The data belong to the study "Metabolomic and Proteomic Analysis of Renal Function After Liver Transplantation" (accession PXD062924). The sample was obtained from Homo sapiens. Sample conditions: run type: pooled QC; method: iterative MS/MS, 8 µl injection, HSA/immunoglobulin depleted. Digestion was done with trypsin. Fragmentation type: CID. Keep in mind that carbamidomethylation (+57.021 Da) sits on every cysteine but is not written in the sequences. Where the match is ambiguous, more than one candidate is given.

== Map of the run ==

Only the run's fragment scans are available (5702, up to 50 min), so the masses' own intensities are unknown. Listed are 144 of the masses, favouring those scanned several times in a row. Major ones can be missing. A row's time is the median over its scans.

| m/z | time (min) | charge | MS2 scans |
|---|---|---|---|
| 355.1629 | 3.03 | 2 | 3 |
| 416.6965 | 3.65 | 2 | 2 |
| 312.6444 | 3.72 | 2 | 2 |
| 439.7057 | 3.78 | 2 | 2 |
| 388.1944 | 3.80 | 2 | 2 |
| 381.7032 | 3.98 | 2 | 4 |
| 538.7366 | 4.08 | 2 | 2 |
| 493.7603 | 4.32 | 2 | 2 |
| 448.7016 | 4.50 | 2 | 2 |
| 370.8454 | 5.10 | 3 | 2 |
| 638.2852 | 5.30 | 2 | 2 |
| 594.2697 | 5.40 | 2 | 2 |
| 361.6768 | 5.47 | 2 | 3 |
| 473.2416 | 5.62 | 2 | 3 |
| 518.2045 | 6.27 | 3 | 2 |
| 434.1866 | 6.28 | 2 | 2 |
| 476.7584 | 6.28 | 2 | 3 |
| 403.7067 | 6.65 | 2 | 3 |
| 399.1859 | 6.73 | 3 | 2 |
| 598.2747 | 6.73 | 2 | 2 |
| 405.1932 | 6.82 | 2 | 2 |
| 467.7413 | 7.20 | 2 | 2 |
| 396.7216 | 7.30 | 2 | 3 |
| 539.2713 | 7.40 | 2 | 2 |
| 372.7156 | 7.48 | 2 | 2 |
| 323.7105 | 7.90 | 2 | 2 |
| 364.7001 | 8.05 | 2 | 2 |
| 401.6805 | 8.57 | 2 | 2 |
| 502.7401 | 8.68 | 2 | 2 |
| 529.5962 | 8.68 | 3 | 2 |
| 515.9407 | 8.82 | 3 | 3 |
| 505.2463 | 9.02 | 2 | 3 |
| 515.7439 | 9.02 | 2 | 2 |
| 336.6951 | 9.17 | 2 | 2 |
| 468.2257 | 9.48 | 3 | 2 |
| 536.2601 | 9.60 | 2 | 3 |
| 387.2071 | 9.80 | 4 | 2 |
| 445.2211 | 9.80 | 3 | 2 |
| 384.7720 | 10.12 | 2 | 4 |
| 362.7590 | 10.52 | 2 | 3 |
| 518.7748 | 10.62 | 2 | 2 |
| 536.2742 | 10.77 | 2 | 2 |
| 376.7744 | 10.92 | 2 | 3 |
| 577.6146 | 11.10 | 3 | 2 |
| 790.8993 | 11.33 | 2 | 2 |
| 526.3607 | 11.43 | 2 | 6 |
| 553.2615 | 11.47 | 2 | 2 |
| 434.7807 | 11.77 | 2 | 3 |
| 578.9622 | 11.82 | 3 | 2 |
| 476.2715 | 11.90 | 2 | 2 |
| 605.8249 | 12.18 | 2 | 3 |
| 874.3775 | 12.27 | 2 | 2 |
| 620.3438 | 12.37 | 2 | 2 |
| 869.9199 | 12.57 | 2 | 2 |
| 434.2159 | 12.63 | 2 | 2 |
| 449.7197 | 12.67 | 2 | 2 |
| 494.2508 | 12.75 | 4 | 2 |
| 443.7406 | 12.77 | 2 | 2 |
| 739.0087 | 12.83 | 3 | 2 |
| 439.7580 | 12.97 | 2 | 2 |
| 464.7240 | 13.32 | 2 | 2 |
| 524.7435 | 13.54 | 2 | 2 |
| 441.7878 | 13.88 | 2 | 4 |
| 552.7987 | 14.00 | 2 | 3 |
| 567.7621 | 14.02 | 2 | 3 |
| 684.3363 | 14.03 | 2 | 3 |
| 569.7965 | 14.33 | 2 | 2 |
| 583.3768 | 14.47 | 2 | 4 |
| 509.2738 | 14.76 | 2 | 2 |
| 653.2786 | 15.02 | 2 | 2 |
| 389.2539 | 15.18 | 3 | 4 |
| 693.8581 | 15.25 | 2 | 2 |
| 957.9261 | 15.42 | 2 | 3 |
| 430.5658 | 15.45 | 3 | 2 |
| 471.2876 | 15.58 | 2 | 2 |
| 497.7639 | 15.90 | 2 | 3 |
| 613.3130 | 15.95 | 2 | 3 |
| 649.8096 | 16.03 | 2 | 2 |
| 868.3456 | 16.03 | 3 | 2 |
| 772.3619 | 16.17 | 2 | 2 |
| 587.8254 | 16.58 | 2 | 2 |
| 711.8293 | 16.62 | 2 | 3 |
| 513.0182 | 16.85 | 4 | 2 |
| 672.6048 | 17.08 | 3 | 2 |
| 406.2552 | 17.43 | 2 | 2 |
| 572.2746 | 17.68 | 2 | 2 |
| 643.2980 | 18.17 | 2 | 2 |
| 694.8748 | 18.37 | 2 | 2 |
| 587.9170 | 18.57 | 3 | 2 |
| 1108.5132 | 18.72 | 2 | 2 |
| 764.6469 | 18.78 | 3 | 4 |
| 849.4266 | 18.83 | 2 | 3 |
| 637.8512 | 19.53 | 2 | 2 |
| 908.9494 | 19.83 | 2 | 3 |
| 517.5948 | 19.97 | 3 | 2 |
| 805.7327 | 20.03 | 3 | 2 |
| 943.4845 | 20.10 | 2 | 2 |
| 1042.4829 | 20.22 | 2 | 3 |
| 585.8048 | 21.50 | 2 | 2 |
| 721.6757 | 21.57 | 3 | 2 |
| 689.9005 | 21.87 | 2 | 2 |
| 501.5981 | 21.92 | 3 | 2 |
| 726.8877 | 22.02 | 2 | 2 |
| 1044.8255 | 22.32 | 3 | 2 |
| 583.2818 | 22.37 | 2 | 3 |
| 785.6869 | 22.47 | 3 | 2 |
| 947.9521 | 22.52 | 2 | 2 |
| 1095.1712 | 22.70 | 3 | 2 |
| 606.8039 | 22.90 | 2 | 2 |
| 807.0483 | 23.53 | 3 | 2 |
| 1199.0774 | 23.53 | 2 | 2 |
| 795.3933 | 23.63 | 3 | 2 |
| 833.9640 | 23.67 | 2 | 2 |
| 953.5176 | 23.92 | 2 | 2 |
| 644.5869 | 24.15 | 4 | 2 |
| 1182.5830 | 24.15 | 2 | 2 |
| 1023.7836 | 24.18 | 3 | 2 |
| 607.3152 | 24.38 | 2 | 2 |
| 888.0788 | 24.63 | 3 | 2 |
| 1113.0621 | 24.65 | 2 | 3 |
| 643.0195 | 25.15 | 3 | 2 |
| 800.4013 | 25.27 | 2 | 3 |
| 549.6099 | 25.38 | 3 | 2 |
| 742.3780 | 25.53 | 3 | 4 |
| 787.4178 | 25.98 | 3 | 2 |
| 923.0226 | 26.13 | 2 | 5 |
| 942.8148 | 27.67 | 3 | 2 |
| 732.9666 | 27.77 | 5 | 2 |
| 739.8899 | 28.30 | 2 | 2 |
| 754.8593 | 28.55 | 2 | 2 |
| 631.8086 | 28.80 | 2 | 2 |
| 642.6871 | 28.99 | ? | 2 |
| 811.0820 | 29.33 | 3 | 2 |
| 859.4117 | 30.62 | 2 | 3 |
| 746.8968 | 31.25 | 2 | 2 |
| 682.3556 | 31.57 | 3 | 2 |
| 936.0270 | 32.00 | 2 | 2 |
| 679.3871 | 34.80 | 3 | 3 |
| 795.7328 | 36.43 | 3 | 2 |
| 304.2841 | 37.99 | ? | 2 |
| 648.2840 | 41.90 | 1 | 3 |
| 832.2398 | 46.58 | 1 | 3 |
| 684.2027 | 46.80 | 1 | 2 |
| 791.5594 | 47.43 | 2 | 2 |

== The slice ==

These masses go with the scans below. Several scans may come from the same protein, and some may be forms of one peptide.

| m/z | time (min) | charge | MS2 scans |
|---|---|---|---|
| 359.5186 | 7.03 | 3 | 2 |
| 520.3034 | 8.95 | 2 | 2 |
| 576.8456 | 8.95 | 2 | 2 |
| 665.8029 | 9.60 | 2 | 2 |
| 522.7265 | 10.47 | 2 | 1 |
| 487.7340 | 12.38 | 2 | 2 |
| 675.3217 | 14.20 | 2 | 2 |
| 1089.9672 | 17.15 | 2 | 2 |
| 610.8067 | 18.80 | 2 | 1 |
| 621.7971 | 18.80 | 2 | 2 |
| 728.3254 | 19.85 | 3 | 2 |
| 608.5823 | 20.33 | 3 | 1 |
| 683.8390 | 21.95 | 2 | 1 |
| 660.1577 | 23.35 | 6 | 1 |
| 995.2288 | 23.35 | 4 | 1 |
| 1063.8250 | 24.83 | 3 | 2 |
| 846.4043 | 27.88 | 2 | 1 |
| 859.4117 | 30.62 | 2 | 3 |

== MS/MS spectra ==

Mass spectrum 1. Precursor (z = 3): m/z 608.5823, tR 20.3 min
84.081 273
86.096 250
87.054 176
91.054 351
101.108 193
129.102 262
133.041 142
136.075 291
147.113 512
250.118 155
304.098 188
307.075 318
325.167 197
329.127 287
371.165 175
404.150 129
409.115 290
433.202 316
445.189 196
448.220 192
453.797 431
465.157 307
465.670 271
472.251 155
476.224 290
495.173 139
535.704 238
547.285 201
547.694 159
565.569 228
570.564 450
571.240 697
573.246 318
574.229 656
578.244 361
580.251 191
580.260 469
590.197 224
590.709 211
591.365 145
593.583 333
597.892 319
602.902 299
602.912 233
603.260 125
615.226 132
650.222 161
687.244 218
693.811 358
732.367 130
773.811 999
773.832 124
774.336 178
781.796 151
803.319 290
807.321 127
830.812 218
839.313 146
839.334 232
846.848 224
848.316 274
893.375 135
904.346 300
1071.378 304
Call: NYCGLPGEYWLGNDK and a calcium ion in place of two protons (+37.947 Da), position not fixed by the fragments
P(correct): 0.90
Protein: Fibrinogen beta chain (FGB, P02675)
What each peak is: 84.081 = Imm-K-NH3; 86.096 = Imm-L/I; 87.054 = a1+; 101.108 = Imm-K; 129.102 = y1-H2O+; 136.075 = Imm-Y; 147.113 = y1+; 250.118 = a2+; 433.202 = y4+; 448.220 = y7++; 495.173 = b4+; 602.912 = precursor-NH3+++; 693.811 = y12++; 732.367 = y6+; 773.811 = y13++; 846.848 = y14-NH3++

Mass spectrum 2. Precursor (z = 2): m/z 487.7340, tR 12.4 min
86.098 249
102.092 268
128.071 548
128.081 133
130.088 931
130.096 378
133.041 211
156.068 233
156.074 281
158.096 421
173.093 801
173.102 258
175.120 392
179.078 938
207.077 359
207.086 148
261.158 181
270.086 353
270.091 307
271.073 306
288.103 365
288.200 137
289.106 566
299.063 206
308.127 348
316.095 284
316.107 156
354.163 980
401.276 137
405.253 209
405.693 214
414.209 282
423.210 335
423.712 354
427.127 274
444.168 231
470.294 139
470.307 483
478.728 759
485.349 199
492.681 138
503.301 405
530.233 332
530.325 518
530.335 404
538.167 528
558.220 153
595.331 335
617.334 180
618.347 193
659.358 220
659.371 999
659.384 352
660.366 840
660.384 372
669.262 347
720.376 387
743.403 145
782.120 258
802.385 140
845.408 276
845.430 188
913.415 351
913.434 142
Call: [+26.0157]-ECEEIIR
P(correct): 0.85
Protein: Fibrinogen beta chain (FGB, P02675)
What each peak is: 86.098 = Imm-L/I; 128.071 = a1+; 133.041 = Imm-C(cam); 156.068 = b1+; 175.120 = y1+; 288.103 = a2+; 288.200 = y2+; 316.095 = b2+; 427.127 = b3-H2O+; 478.728 = precursor-H2O++; 530.325 = y4+; 659.371 = y5+; 669.262 = b5-H2O+; 802.385 = y6-NH3+

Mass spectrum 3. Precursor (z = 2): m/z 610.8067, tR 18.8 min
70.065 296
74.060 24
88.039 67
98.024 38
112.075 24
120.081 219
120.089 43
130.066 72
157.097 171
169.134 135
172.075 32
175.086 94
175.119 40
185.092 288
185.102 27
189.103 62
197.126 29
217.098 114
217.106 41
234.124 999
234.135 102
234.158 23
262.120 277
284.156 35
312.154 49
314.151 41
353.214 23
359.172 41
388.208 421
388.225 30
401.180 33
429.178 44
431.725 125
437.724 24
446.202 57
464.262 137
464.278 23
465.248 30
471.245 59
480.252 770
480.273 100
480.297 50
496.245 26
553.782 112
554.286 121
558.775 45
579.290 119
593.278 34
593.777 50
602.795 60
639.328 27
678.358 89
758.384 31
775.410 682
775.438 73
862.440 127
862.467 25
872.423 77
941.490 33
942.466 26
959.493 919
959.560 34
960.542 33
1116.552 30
Call: NFPSPVDAAFR
P(correct): 0.99
Protein: Hemopexin (HPX, P02790)
What each peak is: 70.065 = Imm-P; 88.039 = Imm-D; 120.081 = Imm-F; 157.097 = internal PS-CO; 175.119 = y1+; 185.092 = internal PS; 234.124 = a2+; 262.120 = b2+; 312.154 = internal PVD; 359.172 = b3+; 388.208 = y7++; 429.178 = b4-NH3+; 431.725 = y8++; 446.202 = b4+; 464.262 = y4+; 471.245 = y9-H2O++; 480.252 = y9++; 553.782 = y10++; 554.286 = y10++ isotope; 579.290 = y5+; 678.358 = y6+; 758.384 = y7-NH3+; 775.410 = y7+; 862.440 = y8+; 941.490 = y9-H2O+; 942.466 = y9-NH3+; 959.493 = y9+

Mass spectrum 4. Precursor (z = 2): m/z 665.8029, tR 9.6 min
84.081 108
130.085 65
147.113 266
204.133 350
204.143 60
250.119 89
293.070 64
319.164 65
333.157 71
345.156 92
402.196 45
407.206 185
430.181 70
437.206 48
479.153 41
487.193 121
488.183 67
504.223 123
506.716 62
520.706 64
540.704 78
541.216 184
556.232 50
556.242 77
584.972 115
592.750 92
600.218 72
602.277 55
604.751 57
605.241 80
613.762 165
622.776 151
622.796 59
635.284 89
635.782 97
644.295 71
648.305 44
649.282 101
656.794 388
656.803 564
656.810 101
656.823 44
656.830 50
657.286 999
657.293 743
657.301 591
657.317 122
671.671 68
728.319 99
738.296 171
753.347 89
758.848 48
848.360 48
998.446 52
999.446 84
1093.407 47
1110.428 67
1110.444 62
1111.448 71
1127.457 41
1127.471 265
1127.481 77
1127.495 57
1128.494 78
Call: QGFGNVATNTDGK + a sodium ion in place of a proton (+21.982 Da) (site open)
P(correct): 0.90
Protein: Fibrinogen beta chain (FGB, P02675)
What each peak is: 84.081 = Imm-K-NH3; 130.085 = y1-NH3+; 147.113 = y1+; 204.133 = y2+; 333.157 = b3+; 487.193 = b5-NH3+; 504.223 = b5+; 556.232 = y5+; 656.794 = precursor-H2O++; 657.286 = y6+; 657.293 = precursor-NH3++; 657.301 = b7-NH3+; 728.319 = y7+; 998.446 = y10+; 1110.444 = b11-NH3+; 1111.448 = b11-NH3+ isotope; 1127.471 = b11+; 1127.495 = y11-H2O+; 1128.494 = y11-NH3+

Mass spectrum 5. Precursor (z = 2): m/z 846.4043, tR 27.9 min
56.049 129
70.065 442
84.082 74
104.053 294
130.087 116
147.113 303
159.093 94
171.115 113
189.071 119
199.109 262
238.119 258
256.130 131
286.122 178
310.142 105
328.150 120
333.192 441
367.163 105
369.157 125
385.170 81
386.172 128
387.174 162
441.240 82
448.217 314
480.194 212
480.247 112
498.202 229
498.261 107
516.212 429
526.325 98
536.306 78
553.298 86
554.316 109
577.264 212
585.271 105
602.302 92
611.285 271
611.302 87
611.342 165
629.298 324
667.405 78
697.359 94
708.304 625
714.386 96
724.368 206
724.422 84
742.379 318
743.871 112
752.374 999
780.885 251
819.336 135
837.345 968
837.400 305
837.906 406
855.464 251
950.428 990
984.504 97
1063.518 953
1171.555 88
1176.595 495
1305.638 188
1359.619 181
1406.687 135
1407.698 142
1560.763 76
Call: MGPTELLIEMEDWK
P(correct): 0.99
Protein: Fibrinogen beta chain (FGB, P02675)
What each peak is: 70.065 = Imm-P; 84.082 = Imm-K-NH3; 104.053 = Imm-M; 130.087 = y1-NH3+; 147.113 = y1+; 159.093 = Imm-W; 171.115 = internal PT-CO; 189.071 = b2+; 199.109 = internal PT; 238.119 = internal GPT-H2O; 256.130 = internal GPT; 286.122 = b3+; 310.142 = internal PTE-H2O; 328.150 = internal PTE; 333.192 = y2+; 369.157 = b4-H2O+; 385.170 = internal GPTE; 387.174 = b4+; 448.217 = y3+; 498.202 = b5-H2O+; 516.212 = b5+; 554.316 = internal PTELL; 577.264 = y4+; 611.285 = b6-H2O+; 629.298 = b6+; 667.405 = internal PTELLI; 708.304 = y5+; 714.386 = a7+; 724.368 = b7-H2O+; 742.379 = b7+; 752.374 = y12++; 780.885 = y13++; 819.336 = y6-H2O+; 837.345 = y6+; 837.400 = precursor-H2O++; 837.906 = precursor-H2O++ isotope; 855.464 = b8+; 950.428 = y7+; 984.504 = b9+; 1063.518 = y8+; 1176.595 = y9+; 1305.638 = y10+; 1359.619 = b12+; 1406.687 = y11+; 1407.698 = y11+ isotope; 1560.763 = y13+

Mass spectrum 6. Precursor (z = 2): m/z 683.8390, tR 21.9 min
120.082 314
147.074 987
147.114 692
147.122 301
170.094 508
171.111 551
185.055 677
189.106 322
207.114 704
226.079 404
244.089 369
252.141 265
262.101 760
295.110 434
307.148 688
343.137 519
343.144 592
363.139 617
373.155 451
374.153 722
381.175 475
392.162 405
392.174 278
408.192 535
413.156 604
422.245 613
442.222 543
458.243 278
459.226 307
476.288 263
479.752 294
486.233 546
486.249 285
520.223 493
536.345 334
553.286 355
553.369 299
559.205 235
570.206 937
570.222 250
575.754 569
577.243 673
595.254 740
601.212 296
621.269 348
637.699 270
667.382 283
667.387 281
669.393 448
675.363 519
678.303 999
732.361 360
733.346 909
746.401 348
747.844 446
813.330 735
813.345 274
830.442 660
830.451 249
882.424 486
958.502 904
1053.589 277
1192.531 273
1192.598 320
Call: SSSFQYMYLLK
P(correct): 0.99
Protein: Fibrinogen beta chain (FGB, P02675)
What each peak is: 120.082 = Imm-F; 147.074 = a2+; 147.114 = y1+; 244.089 = b3-H2O+; 262.101 = b3+; 408.192 = internal MYL; 479.752 = y7++; 536.345 = y4+; 553.286 = y8++; 667.387 = y5+; 813.330 = b7-H2O+; 830.451 = y6+; 958.502 = y7+; 1192.598 = y9+

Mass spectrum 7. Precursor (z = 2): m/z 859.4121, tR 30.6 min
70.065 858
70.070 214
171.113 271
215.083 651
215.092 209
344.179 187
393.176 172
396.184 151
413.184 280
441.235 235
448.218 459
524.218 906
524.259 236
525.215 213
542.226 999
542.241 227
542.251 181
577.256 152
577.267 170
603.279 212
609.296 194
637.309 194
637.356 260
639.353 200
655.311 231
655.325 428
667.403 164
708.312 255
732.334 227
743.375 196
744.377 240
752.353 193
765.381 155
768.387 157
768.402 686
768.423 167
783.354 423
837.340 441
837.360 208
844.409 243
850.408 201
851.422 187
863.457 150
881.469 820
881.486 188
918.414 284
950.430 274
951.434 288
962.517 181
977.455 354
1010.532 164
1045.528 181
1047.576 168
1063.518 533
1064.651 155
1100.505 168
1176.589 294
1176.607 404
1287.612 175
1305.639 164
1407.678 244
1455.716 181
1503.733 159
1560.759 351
Relative to scan 5, the neutral mass is about 26.02 Da heavier. Shared peaks include scan 5's y4+, y5+, y6+, y7+, y8+, y9+, y10+ and y13+. Moved by the same mass: scan 5's b2+ to 215.083, b4+ to 413.184, b5+ to 542.226, b6+ to 655.311, b7+ to 768.402.
Call: [+26.0157]-MGPTELLIEMEDWK
P(correct): 0.85
Protein: Fibrinogen beta chain (FGB, P02675)
What each peak is: 70.065 = Imm-P; 215.083 = b2+; 344.179 = internal TEL; 413.184 = b4+; 441.235 = internal PTEL; 448.218 = y3+; 524.218 = b5-H2O+; 542.226 = b5+; 577.256 = y4+; 637.309 = b6-H2O+; 655.311 = b6+; 667.403 = internal PTELLI; 708.312 = y5+; 743.375 = y12-H2O++; 768.402 = b7+; 837.340 = y6+; 850.408 = precursor-H2O++; 863.457 = b8-H2O+; 881.486 = b8+; 950.430 = y7+; 951.434 = y7+ isotope; 1010.532 = b9+; 1063.518 = y8+; 1176.589 = y9+; 1287.612 = y10-H2O+; 1305.639 = y10+; 1503.733 = y12+; 1560.759 = y13+

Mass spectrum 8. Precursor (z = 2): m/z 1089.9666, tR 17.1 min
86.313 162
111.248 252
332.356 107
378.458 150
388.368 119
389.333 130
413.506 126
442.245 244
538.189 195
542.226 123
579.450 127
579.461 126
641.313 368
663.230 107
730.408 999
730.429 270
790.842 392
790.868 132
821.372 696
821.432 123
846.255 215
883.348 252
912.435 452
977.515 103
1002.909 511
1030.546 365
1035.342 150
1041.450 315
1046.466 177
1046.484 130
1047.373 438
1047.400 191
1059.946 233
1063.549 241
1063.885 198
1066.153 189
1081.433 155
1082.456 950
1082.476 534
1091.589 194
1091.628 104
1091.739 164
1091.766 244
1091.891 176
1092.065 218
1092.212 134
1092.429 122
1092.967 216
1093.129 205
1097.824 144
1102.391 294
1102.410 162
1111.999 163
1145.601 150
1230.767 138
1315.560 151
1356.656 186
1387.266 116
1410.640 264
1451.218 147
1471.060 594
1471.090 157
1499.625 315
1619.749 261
Call: no reliable match

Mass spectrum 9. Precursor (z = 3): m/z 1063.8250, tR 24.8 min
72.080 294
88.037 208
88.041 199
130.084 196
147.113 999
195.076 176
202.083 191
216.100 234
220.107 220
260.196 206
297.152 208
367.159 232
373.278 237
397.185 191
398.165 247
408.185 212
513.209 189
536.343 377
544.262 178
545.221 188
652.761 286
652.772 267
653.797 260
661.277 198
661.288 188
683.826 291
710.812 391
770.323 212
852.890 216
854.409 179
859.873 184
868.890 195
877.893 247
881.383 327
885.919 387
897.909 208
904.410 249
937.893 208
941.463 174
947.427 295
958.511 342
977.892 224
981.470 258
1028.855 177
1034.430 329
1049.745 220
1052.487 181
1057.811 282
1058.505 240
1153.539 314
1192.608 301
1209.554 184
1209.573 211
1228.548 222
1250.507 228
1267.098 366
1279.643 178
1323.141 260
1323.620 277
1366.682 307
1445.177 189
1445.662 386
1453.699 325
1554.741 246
Call: no reliable match

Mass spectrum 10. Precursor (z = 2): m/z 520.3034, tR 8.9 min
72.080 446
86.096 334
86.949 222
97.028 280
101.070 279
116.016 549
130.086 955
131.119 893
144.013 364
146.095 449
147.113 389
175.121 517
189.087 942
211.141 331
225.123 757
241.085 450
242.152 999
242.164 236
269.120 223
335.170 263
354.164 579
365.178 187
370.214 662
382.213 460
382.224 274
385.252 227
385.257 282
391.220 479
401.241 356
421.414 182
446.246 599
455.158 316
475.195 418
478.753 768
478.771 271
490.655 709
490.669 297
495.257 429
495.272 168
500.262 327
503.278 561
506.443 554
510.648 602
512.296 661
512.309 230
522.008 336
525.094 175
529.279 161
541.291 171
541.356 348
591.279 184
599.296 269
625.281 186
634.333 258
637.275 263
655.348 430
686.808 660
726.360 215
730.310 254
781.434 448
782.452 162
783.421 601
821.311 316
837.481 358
Call: LQQERPIR
P(correct): 0.95
Protein: Fibrinogen beta chain (FGB, P02675)
What each peak is: 86.096 = Imm-L/I; 101.070 = Imm-Q; 175.121 = y1+; 225.123 = b2-NH3+; 242.152 = b2+; 370.214 = b3+; 385.257 = y3+; 391.220 = y6-NH3++; 541.356 = y4+; 655.348 = b5+; 781.434 = y6-NH3+

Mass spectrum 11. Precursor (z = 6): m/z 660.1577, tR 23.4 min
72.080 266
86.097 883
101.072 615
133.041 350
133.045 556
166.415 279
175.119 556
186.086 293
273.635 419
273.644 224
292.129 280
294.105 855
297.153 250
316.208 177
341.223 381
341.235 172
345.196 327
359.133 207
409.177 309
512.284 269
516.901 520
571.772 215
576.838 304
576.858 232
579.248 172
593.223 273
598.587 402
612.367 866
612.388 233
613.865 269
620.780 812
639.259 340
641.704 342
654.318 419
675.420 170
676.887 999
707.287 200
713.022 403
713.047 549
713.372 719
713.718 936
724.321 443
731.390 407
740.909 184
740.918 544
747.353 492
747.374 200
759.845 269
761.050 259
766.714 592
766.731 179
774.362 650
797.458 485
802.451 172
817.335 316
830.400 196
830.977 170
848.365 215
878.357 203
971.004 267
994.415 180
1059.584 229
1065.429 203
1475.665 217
Call: APDAGGCLHADPDLGVLCPTGCQLQEALLQQERPIR
P(correct): 0.90
Protein: Fibrinogen beta chain (FGB, P02675)
What each peak is: 72.080 = Imm-V; 86.097 = Imm-L/I; 101.072 = Imm-Q; 133.045 = Imm-C(cam); 175.119 = y1+; 186.086 = internal AGG; 576.838 = y9++; 612.367 = y10++; 639.259 = b13++; 676.887 = y11++; 713.047 = y18+++; 724.321 = b15++; 740.918 = y12++; 797.458 = y13++; 830.400 = b17++; 1065.429 = b11+

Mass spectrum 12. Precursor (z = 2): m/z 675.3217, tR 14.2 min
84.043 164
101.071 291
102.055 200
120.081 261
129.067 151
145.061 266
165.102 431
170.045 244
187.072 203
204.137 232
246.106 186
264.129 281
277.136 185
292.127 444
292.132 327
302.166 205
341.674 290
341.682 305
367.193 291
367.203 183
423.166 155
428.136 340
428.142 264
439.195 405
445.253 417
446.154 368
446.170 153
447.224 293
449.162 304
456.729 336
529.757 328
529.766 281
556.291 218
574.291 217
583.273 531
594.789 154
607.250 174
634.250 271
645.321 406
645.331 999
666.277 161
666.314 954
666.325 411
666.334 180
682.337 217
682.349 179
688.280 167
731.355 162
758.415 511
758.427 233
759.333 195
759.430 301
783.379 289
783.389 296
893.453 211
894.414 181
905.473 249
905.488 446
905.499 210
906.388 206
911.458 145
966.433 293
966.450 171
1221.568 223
Call: QYFQTVTDYGK
P(correct): 0.99
Protein: Apolipoprotein A-II (APOA2, P02652)
What each peak is: 84.043 = Imm-Q-NH3; 101.071 = a1+; 120.081 = Imm-F; 204.137 = y2+; 264.129 = a2+; 292.127 = b2+; 292.132 = y5++; 341.674 = y6++; 367.193 = y3+; 439.195 = b3+; 447.224 = y8-H2O++; 529.757 = y9++; 583.273 = y5+; 666.314 = precursor-H2O++; 682.337 = y6+; 783.389 = y7+; 893.453 = y8-H2O+; 894.414 = y8-NH3+; 911.458 = y8+; 966.433 = b8-NH3+; 1221.568 = y10+

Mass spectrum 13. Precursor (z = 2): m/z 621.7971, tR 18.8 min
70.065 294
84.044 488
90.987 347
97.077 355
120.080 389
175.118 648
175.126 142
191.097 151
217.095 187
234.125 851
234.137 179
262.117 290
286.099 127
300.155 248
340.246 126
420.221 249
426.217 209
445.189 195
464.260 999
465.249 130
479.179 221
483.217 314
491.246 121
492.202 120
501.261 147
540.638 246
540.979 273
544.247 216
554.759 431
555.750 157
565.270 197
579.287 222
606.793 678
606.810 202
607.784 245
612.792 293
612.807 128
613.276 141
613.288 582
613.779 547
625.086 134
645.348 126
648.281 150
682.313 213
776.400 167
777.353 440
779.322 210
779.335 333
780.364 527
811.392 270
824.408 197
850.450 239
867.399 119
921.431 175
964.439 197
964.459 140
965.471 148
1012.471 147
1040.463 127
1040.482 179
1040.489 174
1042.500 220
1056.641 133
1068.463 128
Call: no peptide assigned

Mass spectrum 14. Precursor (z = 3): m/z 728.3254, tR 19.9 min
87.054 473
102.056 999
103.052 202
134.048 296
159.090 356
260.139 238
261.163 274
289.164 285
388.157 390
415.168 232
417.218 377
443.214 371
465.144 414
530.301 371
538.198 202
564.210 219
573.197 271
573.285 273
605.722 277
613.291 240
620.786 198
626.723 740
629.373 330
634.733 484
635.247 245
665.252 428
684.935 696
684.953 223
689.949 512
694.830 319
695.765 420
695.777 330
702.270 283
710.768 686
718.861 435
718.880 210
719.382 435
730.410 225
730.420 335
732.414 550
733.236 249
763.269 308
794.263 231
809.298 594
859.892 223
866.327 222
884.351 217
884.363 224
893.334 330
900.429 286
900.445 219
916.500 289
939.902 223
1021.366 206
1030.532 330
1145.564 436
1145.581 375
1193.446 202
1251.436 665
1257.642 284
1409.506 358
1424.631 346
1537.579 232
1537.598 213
Call: [+26.0157]-VYCDMNTENGGWTVIQNR
P(correct): 0.85
Protein: Fibrinogen beta chain (FGB, P02675)
What each peak is: 87.054 = Imm-N; 102.056 = Imm-E; 159.090 = Imm-W; 261.163 = a2+; 289.164 = y2+; 417.218 = y3+; 530.301 = y4+; 564.210 = b4+; 629.373 = y5+; 730.420 = y6+; 809.298 = b6+; 893.334 = b7-NH3+; 916.500 = y7+; 1021.366 = b8-H2O+; 1030.532 = y9+; 1193.446 = b10-NH3+; 1537.579 = b13-NH3+

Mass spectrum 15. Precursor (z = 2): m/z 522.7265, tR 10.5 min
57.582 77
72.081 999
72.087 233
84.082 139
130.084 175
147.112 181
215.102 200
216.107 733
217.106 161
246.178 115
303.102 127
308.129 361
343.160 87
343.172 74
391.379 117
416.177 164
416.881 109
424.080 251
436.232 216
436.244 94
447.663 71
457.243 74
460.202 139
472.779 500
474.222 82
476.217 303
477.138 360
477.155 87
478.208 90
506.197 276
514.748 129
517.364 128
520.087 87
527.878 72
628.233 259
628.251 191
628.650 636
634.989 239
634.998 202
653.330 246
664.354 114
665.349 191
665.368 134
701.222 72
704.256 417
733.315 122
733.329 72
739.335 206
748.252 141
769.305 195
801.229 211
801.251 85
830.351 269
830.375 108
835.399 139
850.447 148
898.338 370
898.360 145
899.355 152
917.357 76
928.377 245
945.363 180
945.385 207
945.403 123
Call: VDGALCMEK, carrying a sodium ion in place of a proton (+21.982 Da) at an undetermined site
P(correct): 0.30
Protein: Hemopexin (HPX, P02790), if the peptide is right
What each peak is: 72.081 = Imm-V; 130.084 = y1-NH3+; 147.112 = y1+; 215.102 = b2+; 343.160 = b4+; 830.351 = y7+; 898.338 = b8+; 945.385 = y8+

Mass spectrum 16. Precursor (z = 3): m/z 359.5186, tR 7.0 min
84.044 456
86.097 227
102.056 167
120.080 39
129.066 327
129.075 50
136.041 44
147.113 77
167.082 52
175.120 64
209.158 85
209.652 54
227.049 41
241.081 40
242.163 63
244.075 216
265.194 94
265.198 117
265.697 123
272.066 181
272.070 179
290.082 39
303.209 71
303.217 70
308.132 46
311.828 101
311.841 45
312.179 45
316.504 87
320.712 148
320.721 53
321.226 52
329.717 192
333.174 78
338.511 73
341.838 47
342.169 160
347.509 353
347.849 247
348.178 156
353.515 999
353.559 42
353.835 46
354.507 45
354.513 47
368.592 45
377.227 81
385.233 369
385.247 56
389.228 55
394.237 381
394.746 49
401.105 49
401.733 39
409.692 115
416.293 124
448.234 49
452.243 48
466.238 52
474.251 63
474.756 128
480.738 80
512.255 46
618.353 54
Call: ECEEIIRK
P(correct): 0.99
Protein: Fibrinogen beta chain (FGB, P02675)
What each peak is: 84.044 = Imm-E-H2O; 86.097 = Imm-L/I; 102.056 = a1+; 147.113 = y1+; 265.194 = y4++; 272.070 = b2-H2O+; 290.082 = b2+; 303.217 = y2+; 316.504 = y7+++; 320.712 = y5-H2O++; 329.717 = y5++; 353.515 = precursor-H2O+++; 385.233 = y6-H2O++; 394.237 = y6++; 401.105 = b3-H2O+; 416.293 = y3+; 474.251 = y7++

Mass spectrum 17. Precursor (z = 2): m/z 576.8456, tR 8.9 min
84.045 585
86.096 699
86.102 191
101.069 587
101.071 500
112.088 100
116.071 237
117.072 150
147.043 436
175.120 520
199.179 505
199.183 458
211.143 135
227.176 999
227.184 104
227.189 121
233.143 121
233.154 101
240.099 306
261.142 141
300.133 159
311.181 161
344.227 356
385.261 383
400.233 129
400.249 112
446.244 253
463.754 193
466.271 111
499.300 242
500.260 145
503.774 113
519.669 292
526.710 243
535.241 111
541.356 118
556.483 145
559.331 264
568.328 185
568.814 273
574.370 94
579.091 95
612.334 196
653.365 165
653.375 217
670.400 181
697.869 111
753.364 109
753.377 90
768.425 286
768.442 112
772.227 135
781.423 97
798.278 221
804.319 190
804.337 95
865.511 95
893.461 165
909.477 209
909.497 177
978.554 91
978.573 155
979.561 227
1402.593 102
Compared with scan 10, this peptide measures about 113.08 Da heavier. Shared peaks include that scan's y1+, y3+ and y4+. Shifted by that mass: scan 10's b5+ to 768.442 (b6+ here).
Call: LLQQERPIR
P(correct): 0.98
Protein: Fibrinogen beta chain (FGB, P02675)
What each peak is: 84.045 = Imm-E-H2O; 86.096 = Imm-L/I; 101.071 = Imm-Q; 112.088 = Imm-R-NH3; 175.120 = y1+; 199.179 = a2+; 227.176 = b2+; 385.261 = y3+; 463.754 = y7++; 466.271 = b4-NH3+; 541.356 = y4+; 568.328 = precursor-NH3++; 612.334 = b5+; 653.375 = y5-NH3+; 670.400 = y5+; 768.442 = b6+; 781.423 = y6-NH3+; 909.497 = y7-NH3+; 978.573 = b8+

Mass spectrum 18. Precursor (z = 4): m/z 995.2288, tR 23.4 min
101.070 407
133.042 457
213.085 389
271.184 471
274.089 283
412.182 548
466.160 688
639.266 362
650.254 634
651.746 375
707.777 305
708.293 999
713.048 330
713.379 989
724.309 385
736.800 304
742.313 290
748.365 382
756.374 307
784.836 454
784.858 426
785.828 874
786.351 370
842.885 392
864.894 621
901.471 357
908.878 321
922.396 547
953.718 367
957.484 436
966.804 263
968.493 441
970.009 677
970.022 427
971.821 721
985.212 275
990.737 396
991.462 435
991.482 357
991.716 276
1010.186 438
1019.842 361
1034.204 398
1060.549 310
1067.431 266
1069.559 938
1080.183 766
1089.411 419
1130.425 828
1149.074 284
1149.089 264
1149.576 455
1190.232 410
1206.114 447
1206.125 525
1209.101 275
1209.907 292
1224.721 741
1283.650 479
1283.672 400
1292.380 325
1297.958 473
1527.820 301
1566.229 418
Call: APDAGGCLHADPDLGVLCPTGCQLQEALLQQERPIR with a sodium ion in place of a proton (+21.982 Da) (unlocalised)
P(correct): 0.40
Protein: Fibrinogen beta chain (FGB, P02675), if the peptide is right
What each peak is: 101.070 = Imm-Q; 133.042 = Imm-C(cam); 271.184 = y4++; 412.182 = b5+; 650.254 = b13++; 713.048 = y18+++; 724.309 = b8-H2O+; 742.313 = b8+; 784.836 = b16++; 970.009 = y16++; 990.737 = precursor-H2O++++; 1010.186 = y26+++; 1060.549 = y18-NH3++; 1149.074 = y19++; 1149.576 = y19++ isotope; 1283.672 = y22++

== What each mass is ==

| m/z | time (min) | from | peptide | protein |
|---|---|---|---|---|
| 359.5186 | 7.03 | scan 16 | ECEEIIRK | FGB |
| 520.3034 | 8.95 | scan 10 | LQQERPIR | FGB |
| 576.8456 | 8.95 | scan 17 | LLQQERPIR | FGB |
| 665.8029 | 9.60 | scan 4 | QGFGNVATNTDGK + a sodium ion in place of a proton (+21.982 Da) (site open) | FGB |
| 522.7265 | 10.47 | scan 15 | VDGALCMEK with a sodium ion in place of a proton (+21.982 Da); the site is not settled (only a guess) | HPX, if the peptide is right |
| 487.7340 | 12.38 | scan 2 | [+26.0157]-ECEEIIR | FGB |
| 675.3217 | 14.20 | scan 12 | QYFQTVTDYGK | APOA2 |
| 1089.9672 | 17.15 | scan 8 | unlabelled | - |
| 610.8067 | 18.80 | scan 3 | NFPSPVDAAFR | HPX |
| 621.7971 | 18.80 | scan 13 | unlabelled | - |
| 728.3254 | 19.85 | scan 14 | [+26.0157]-VYCDMNTENGGWTVIQNR | FGB |
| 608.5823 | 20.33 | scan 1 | NYCGLPGEYWLGNDK + a calcium ion in place of two protons (+37.947 Da) (site open) | FGB |
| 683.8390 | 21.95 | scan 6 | SSSFQYMYLLK | FGB |
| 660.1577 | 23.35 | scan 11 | APDAGGCLHADPDLGVLCPTGCQLQEALLQQERPIR | FGB |
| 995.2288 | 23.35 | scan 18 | APDAGGCLHADPDLGVLCPTGCQLQEALLQQERPIR + a sodium ion in place of a proton (+21.982 Da) (site open) (only a guess) | FGB, if the peptide is right |
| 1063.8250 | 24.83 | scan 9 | unlabelled | - |
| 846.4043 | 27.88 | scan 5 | MGPTELLIEMEDWK | FGB |
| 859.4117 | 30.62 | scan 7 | [+26.0157]-MGPTELLIEMEDWK | FGB |

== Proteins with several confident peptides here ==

- Scans 1, 2, 4, 5, 6, 7, 10, 11, 14, 16 and 17: 10 peptides of Fibrinogen beta chain (FGB, P02675). These scans cover residues 89-124, 142-152, 240-247, 268-285, 301-328 and 335-348 of its 491 residues. Scan 18 may belong here too.